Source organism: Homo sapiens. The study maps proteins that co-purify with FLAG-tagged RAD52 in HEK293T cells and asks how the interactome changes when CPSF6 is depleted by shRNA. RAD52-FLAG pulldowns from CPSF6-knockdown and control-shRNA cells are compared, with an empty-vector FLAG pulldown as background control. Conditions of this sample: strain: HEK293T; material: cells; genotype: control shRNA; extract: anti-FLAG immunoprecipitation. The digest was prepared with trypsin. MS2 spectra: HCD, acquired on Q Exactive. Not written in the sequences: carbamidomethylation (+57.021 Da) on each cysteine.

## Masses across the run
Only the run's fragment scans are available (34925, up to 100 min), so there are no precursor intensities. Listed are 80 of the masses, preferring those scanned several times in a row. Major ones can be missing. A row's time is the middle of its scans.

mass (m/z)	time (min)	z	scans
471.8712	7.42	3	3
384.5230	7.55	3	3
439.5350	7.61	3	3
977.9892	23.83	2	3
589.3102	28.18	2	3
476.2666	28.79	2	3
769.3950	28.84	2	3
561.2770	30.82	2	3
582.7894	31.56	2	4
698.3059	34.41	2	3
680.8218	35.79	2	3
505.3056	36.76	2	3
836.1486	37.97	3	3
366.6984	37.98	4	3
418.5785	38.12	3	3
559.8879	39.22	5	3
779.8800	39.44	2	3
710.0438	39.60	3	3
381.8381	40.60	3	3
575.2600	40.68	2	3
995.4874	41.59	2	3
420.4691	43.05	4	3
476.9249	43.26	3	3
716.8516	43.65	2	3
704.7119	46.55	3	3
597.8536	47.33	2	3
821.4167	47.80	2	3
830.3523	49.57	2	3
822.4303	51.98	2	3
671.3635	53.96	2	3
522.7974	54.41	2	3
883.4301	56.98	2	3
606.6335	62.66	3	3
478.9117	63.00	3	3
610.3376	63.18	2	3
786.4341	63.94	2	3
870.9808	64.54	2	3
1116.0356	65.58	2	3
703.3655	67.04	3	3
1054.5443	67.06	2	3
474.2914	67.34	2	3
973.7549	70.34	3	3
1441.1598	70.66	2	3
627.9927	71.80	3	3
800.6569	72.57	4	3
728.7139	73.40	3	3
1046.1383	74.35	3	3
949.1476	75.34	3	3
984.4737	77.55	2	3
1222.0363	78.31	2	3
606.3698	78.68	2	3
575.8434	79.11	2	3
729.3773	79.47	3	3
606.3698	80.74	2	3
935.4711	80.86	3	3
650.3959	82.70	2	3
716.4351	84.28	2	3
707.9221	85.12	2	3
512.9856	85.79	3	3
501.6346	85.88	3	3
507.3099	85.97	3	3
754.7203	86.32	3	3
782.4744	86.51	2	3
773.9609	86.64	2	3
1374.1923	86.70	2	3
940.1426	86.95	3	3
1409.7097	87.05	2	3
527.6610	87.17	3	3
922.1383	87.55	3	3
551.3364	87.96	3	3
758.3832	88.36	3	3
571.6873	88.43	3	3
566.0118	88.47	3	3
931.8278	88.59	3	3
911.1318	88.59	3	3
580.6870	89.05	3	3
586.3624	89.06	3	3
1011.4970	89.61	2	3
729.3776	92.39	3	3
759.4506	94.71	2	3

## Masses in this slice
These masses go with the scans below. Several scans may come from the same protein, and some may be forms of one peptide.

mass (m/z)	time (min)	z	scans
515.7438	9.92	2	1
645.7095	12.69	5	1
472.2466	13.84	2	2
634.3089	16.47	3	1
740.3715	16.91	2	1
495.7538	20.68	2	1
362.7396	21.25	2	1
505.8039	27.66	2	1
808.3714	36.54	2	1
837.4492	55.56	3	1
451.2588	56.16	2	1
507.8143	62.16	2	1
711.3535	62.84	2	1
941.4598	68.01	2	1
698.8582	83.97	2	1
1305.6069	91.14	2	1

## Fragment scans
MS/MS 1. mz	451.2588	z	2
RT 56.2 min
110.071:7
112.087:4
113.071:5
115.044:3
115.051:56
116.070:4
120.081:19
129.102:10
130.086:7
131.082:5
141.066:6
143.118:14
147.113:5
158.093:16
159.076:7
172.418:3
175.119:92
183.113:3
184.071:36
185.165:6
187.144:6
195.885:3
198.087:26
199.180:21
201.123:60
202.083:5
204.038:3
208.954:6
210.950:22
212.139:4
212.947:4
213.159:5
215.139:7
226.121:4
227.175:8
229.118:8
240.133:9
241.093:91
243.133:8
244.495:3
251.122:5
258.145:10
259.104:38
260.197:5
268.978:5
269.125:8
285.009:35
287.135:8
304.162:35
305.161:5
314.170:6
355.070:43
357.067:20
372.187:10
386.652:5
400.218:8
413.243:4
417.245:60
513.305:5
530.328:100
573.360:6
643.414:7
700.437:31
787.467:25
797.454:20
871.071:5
Ranked matches:
1) (+43.01)-ASGLLLER, probability 90%
Explained peaks: 530.328 (y4), 175.119 (y1), 241.093 (b3-H2O), 417.245 (y3), 115.051 (b1), 259.104 (b3), 184.071 (b2-H2O), 304.162 (y2), 700.437 (y6), 787.467 (y7), 199.180 (internal-LL-CO), 158.093 (y1-NH3), 372.187 (b4), 258.145 (internal-SGL), 240.133 (internal-SGL-H2O), 287.135 (y2-NH3), 243.133 (internal-LE), 400.218 (y3-NH3), 227.175 (internal-LL), 643.414 (y5), 215.139 (internal-LE-CO), 513.305 (y4-NH3), 202.083 (b2), 112.087 (imm. R-NH3)

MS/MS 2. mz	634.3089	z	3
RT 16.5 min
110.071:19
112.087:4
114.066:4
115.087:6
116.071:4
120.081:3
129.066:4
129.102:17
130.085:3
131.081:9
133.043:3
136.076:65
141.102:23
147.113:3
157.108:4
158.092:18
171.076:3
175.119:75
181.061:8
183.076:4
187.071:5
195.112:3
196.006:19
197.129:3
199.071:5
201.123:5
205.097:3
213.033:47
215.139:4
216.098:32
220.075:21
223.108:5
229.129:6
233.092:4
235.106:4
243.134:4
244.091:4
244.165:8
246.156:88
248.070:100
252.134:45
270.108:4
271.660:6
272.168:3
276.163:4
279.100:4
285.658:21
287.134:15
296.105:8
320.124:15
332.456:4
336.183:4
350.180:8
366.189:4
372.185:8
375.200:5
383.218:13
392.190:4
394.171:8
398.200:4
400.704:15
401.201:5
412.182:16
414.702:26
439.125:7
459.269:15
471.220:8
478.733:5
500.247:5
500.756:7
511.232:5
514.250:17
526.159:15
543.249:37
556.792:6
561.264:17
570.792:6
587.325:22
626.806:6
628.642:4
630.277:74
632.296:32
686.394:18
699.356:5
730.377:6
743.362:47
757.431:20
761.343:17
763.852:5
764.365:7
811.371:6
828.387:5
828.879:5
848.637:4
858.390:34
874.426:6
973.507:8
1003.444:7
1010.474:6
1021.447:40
Ranked matches:
1) RRQEEEAGALEAGEEAR, probability 99%
Explained peaks: 246.156 (y2), 175.119 (y1), 543.249 (y5-H2O), 632.296 (y6), 414.702 (b6++), 285.658 (b4++), 158.092 (y1-NH3), 761.343 (y7), 514.250 (b9++), 561.264 (y5), 350.180 (b5++), 570.792 (b10++), 626.806 (b11-NH3++), 1010.474 (b9-NH3), 229.129 (y2-NH3), 874.426 (y8), 811.371 (b6-NH3), 375.200 (y3), 478.733 (b8++), 699.356 (b5), 157.108 (b2++), 112.087 (imm. R-NH3)

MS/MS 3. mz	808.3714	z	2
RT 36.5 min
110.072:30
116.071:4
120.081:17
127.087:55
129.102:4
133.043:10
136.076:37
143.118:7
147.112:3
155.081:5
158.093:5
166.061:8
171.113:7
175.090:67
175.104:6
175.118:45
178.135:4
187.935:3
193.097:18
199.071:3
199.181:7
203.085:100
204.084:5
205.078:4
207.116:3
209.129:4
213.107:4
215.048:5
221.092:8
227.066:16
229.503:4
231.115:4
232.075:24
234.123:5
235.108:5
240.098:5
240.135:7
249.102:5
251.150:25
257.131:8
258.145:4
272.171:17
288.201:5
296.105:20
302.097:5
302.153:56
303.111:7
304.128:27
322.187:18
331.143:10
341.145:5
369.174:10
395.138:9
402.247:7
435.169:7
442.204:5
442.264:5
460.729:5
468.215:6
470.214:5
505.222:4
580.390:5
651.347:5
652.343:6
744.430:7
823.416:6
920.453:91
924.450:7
Ranked matches:
1) AMVACYPGNGTGYVR, probability 90%
Explained peaks: 203.085 (b2), 920.453 (y9), 175.090 (a2), 302.153 (b3), 127.087 (internal-PG-CO), 175.118 (y1), 136.076 (imm. Y), 232.075 (internal-AC), 193.097 (internal-GY-CO), 133.043 (imm. C(cam)), 331.143 (internal-VAC), 395.138 (internal-ACY), 221.092 (internal-GY), 143.118 (internal-VA-CO), 171.113 (internal-VA), 652.343 (y6), 823.416 (y8), 158.093 (y1-NH3), 155.081 (internal-PG), 460.729 (y9++), 231.115 (internal-MV)

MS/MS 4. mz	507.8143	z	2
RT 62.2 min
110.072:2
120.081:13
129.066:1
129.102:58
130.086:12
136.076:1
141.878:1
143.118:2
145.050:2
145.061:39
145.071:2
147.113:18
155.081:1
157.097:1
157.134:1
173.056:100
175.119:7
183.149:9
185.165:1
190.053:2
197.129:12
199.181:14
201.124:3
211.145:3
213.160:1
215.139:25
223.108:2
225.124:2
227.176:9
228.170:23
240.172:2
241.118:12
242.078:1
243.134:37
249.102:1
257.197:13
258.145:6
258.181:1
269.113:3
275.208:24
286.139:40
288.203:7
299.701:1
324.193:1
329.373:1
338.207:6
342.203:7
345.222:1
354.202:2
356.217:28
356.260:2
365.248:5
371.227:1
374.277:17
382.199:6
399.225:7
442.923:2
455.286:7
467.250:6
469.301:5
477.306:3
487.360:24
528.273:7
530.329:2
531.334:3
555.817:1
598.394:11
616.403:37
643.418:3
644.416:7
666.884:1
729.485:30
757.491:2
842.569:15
Ranked matches:
1) (+43.01)-ELLEIVKK, probability 90%
Explained peaks: 173.056 (b1), 129.102 (y1-H2O), 286.139 (b2), 145.061 (a1), 616.403 (y5), 243.134 (internal-LE), 729.485 (y6), 356.217 (internal-LLE), 215.139 (internal-LE-CO), 275.208 (y2), 487.360 (y4), 228.170 (internal-VK), 147.113 (y1), 374.277 (y3), 842.569 (y7), 199.181 (internal-LL-CO), 257.197 (y2-H2O), 130.086 (y1-NH3), 598.394 (y5-H2O), 227.176 (internal-LL), 455.286 (internal-LEIV), 342.203 (internal-EIV), 399.225 (b3), 258.145 (a2), 338.207 (internal-LLE-H2O), 365.248 (y6++), 469.301 (internal-LLEI), 225.124 (internal-LE-H2O), 299.701 (y5-H2O++), 324.193 (internal-EIV-H2O), 371.227 (a3), 258.181 (y2-NH3), 185.165 (internal-IV-CO), 213.160 (internal-IV)

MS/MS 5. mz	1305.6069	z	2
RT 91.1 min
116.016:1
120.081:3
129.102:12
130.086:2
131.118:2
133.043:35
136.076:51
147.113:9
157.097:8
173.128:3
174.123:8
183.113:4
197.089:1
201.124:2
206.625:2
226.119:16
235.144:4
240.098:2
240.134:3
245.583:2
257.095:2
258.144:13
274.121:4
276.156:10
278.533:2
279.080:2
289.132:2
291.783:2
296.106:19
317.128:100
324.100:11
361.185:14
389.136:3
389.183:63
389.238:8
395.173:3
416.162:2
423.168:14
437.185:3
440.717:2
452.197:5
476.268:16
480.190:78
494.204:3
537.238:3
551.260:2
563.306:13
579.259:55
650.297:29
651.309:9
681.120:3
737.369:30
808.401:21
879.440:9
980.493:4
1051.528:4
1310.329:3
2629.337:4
Ranked matches: none found

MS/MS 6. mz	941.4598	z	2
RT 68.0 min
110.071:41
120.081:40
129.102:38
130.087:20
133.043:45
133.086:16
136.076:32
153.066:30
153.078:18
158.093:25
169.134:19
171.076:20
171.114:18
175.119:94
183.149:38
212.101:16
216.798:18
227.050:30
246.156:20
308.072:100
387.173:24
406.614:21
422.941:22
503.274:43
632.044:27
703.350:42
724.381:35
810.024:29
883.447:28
Ranked matches: unidentified

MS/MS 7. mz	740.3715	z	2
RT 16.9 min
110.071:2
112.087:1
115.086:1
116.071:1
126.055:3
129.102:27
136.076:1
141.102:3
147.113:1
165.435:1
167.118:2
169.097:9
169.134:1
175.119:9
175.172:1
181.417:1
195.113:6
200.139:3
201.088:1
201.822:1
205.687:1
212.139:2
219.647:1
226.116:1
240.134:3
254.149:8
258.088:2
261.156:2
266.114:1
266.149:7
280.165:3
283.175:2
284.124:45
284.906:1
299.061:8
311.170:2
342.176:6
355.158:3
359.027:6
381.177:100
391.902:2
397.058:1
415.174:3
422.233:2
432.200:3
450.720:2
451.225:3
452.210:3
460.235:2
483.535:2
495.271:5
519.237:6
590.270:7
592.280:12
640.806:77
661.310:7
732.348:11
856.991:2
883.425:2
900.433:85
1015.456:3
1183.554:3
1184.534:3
Ranked matches:
1) AKPPADPAAAASPCR, probability 98%
Explained peaks: 381.177 (internal-PPAD), 900.433 (y9), 640.806 (y13++), 284.124 (internal-PAD), 592.280 (y12++), 732.348 (y7), 169.097 (internal-PA), 175.119 (y1), 266.149 (internal-PPA), 661.310 (y6), 590.270 (y5), 519.237 (y4), 195.113 (internal-PP), 1183.554 (y12), 240.134 (internal-PAA), 200.139 (b2), 141.102 (internal-PA-CO), 415.174 (y3-NH3), 280.165 (b3-NH3), 432.200 (y3), 452.210 (internal-PADPA), 355.158 (internal-ADPA), 1015.456 (y10), 167.118 (internal-PP-CO), 450.720 (y9++), 258.088 (internal-PC), 311.170 (internal-PAAA), 112.087 (imm. R-NH3)

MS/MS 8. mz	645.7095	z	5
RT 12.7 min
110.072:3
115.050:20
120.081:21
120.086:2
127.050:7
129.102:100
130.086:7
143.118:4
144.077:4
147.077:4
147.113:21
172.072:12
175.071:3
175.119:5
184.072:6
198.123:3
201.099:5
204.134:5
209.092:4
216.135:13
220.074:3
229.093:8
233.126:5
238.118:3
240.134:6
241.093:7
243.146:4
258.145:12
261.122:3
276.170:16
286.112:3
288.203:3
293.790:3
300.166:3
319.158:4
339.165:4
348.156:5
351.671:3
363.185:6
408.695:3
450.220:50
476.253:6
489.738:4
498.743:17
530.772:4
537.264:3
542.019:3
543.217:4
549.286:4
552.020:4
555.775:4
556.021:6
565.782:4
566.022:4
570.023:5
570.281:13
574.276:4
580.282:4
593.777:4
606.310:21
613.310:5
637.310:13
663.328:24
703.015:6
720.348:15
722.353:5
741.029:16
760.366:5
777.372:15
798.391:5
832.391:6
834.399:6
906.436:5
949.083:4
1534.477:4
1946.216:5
Ranked matches:
1) SSFKPYSKPGSDKKEPGGGGGGGGGGGGGGGGVSSEK, probability 90%
Explained peaks: 129.102 (y1-H2O), 450.220 (y4), 663.328 (y7), 120.081 (imm. F), 147.113 (y1), 606.310 (y6), 777.372 (y9), 720.348 (y8), 172.072 (internal-GGG), 258.145 (y2-H2O), 229.093 (internal-GGGG), 130.086 (y1-NH3), 363.185 (y3), 476.253 (internal-KPYS), 834.399 (y10), 348.156 (internal-PYS), 147.077 (a2), 549.286 (y5), 408.695 (y10-H2O++), 351.671 (y8-H2O++), 175.071 (b2)

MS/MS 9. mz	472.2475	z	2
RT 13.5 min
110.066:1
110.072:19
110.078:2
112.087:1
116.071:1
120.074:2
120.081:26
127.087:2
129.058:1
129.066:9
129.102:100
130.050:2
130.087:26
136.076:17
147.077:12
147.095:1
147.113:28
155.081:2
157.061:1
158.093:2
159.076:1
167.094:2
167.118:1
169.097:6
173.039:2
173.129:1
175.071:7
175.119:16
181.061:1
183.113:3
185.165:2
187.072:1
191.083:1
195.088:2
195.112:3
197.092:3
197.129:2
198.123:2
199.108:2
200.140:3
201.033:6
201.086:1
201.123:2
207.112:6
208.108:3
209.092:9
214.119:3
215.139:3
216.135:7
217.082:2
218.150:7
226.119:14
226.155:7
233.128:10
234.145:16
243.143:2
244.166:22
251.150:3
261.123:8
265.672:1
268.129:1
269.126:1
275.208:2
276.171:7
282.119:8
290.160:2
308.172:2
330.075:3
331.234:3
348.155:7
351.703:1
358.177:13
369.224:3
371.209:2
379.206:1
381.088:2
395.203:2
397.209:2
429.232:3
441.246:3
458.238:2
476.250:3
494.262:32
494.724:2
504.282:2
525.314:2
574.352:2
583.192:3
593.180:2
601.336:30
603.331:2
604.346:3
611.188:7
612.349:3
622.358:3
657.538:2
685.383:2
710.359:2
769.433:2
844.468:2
Ranked matches:
1) SSFKPYSK, probability 99%
Explained peaks: 129.102 (y1-H2O), 494.262 (y4), 147.113 (y1), 130.087 (y1-NH3), 120.081 (imm. F), 136.076 (imm. Y), 234.145 (y2), 147.077 (a2), 216.135 (y2-H2O), 348.155 (internal-PYS), 175.071 (b2), 476.250 (y4-H2O), 622.358 (y5), 604.346 (y5-H2O), 397.209 (y3), 769.433 (y6), 710.359 (b6), 157.061 (b2-H2O)

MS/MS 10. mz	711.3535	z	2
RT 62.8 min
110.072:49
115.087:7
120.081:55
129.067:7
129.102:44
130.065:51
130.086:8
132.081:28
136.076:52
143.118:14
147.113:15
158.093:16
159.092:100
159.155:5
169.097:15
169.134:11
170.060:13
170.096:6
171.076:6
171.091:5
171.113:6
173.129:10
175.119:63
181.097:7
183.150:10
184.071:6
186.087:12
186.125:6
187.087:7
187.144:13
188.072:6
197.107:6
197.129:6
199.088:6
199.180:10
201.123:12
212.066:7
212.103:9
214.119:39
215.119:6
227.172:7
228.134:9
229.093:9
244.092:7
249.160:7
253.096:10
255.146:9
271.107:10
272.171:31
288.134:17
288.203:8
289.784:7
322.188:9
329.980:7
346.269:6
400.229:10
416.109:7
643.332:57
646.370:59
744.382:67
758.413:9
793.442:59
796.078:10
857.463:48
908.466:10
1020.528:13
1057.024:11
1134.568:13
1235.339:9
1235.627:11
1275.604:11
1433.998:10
Ranked matches:
1) WTNYLTGWQPR, probability 99%
Explained peaks: 159.092 (imm. W), 744.382 (y6), 175.119 (y1), 643.332 (y5), 136.076 (imm. Y), 857.463 (y7), 272.171 (y2), 288.134 (b2), 158.093 (y1-NH3), 1020.528 (y8), 1134.568 (y9), 1235.627 (y10), 400.229 (y3), 255.146 (y2-NH3)

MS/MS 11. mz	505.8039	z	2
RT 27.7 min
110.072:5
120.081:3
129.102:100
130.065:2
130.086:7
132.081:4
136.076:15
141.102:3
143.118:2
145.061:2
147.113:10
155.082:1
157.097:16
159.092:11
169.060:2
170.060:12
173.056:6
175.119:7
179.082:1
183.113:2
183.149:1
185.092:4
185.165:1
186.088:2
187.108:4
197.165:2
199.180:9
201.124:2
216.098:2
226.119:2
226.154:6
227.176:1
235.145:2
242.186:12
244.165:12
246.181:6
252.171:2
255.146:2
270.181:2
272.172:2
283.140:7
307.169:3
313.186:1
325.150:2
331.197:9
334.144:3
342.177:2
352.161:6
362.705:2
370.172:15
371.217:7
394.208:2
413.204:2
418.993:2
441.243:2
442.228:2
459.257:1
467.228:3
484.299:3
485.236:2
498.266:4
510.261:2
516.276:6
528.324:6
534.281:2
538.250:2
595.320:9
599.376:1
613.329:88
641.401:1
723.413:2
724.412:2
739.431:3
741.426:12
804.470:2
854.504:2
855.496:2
Ranked matches:
1) KLASLPEPR, probability 65%
2) LRLEAPSPK, probability 10%
Explained peaks under the best match: 242.186 (b2), 175.119 (y1), 498.266 (y4), 739.431 (b7), 255.146 (y2-NH3), 272.172 (y2)

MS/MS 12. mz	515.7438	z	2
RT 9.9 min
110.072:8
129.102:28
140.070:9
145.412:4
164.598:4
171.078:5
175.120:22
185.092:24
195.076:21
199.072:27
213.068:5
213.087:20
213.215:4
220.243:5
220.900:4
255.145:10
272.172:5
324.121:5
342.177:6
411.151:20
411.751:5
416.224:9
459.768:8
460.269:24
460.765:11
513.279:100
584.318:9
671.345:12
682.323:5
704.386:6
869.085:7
Ranked matches:
1) ETESAPGSPR, probability 99%
Explained peaks: 513.279 (y5), 185.092 (internal-SP), 175.120 (y1), 213.087 (b2-H2O), 671.345 (y7), 255.145 (y2-NH3), 584.318 (y6), 416.224 (y4), 342.177 (y3-NH3), 272.172 (y2)

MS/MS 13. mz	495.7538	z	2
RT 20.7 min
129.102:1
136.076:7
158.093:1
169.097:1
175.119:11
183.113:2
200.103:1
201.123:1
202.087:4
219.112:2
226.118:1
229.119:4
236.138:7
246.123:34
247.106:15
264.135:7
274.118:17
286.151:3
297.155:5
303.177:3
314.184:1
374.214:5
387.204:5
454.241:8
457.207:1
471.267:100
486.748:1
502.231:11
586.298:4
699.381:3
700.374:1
Ranked matches:
1) QYLDPAQR, probability 99%
Explained peaks: 471.267 (y4), 274.118 (b2-H2O), 175.119 (y1), 502.231 (b4-H2O), 454.241 (y4-NH3), 264.135 (a2), 136.076 (imm. Y), 236.138 (y4++), 387.204 (b3-H2O), 297.155 (internal-PAQ), 374.214 (y3), 586.298 (y5), 229.119 (internal-LD), 699.381 (y6), 303.177 (y2), 286.151 (y2-NH3), 169.097 (internal-PA), 200.103 (internal-AQ), 158.093 (y1-NH3), 486.748 (precursor-H2O++), 201.123 (internal-LD-CO)

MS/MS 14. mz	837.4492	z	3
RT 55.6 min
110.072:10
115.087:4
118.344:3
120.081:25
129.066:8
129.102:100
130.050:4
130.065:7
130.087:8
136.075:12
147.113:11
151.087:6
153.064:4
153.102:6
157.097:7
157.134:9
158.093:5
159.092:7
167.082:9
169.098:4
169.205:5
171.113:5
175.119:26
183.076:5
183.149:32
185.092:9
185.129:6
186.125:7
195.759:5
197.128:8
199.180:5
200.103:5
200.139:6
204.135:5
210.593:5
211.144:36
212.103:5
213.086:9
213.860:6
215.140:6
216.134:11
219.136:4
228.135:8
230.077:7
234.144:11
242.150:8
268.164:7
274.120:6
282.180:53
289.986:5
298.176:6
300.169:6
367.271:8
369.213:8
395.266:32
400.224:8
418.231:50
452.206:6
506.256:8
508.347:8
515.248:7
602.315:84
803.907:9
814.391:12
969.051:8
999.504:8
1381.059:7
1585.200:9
Ranked matches:
1) KSPLALLAQTCSQIGKPDPSPSSK, probability 90%
Explained peaks: 129.102 (y1-H2O), 602.315 (y6), 282.180 (internal-PLA), 418.231 (y4), 395.266 (internal-PLAL), 814.391 (y8), 147.113 (y1), 234.144 (y2), 216.134 (b2), 999.504 (y10), 508.347 (internal-PLALL), 130.087 (y1-NH3), 400.224 (y4-H2O), 369.213 (internal-SPLA), 157.097 (b3++), 298.176 (internal-SPL)

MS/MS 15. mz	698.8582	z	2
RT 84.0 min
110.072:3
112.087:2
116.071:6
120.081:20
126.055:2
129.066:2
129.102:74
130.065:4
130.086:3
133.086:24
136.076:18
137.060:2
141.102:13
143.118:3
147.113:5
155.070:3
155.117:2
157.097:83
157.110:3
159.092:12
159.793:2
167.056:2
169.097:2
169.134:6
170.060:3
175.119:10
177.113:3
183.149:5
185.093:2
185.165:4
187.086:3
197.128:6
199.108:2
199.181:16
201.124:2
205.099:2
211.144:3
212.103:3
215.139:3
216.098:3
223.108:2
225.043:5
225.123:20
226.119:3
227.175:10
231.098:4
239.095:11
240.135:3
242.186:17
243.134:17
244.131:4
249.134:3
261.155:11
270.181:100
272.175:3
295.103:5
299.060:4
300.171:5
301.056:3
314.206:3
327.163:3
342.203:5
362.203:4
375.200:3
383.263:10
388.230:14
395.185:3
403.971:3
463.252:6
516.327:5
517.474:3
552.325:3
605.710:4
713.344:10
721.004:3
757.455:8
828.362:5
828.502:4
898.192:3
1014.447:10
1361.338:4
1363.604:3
Ranked matches:
1) (+43.01)-LIIWDSYTTNK, probability 90%
Explained peaks: 270.181 (b2), 157.097 (b1), 129.102 (a1), 136.076 (imm. Y), 242.186 (a2), 199.181 (internal-II-CO), 159.092 (imm. W), 261.155 (y2), 713.344 (y6), 383.263 (b3), 227.175 (internal-II), 1014.447 (y8), 463.252 (y4), 300.171 (internal-IW), 147.113 (y1), 362.203 (y3), 244.131 (y2-NH3), 130.086 (y1-NH3), 216.098 (internal-TN), 272.175 (internal-IW-CO)

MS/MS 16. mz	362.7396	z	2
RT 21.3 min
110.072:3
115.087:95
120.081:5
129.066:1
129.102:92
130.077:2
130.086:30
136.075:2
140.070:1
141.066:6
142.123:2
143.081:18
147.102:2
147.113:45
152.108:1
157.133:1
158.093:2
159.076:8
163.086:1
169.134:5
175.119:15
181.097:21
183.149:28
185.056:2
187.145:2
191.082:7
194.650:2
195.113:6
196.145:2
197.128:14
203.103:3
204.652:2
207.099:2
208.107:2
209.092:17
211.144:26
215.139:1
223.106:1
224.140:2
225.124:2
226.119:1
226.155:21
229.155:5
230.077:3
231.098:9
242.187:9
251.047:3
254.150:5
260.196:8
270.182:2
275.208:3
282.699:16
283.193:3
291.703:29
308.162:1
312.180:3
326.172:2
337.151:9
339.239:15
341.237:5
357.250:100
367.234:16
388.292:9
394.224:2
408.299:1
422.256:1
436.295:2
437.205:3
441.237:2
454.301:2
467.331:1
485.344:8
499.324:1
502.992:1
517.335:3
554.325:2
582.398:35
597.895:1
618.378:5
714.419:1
Ranked matches:
1) KPALAPK, probability 25%
2) KPAIAPK, probability 25%
Explained peaks under the best match: 129.102 (y1-H2O), 147.113 (y1), 130.086 (y1-NH3), 226.155 (b2), 197.128 (b4-NH3++), 499.324 (y5)

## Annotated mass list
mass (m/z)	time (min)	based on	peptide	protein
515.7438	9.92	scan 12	ETESAPGSPR	LARP1
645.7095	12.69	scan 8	SSFKPYSKPGSDKKEPGGGGGGGGGGGGGGGGVSSEK	ZNF503
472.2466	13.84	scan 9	SSFKPYSK	ZNF503 (or a close relative)
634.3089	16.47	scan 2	RRQEEEAGALEAGEEAR	MYH14
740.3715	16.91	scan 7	AKPPADPAAAASPCR	EGLN1
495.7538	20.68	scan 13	QYLDPAQR	METTL26
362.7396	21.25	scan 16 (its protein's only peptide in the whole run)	KPALAPK (only a guess)	CRACD (or a close relative), if the peptide is right (rests on one peptide)
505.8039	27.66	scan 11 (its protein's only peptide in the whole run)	KLASLPEPR (uncertain)	DMD, if the peptide is right (rests on one peptide)
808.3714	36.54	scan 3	AMVACYPGNGTGYVR	EGLN1 (or a close relative)
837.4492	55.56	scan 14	KSPLALLAQTCSQIGKPDPSPSSK	ZNF503
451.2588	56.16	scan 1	(+43.01)-ASGLLLER	METTL26
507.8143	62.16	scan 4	(+43.01)-ELLEIVKK	MAT2A
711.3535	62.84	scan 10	WTNYLTGWQPR	PLEKHA3
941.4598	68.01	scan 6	unknown	-
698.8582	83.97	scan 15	(+43.01)-LIIWDSYTTNK	GNB2 (or a close relative)
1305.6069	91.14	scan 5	unknown	-

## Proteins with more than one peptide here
- Scans 1 and 13: 2 peptides of Methyltransferase-like 26 (METTL26, Q96S19). These scans cover residues 20-27 and 181-188 of its 204 residues.
- Scans 3 and 7: 2 peptides of Egl nine homolog 1 (EGLN1, Q9GZT9). These scans cover residues 114-128 and 298-312 of its 426 residues. 1 of the peptides could also come from a close relative.
- Scans 8, 9 and 14: 3 peptides of Zinc finger protein 503 (ZNF503, Q96F45). These scans cover residues 110-133 and 173-209 of its 646 residues. 1 of the peptides could also come from a close relative.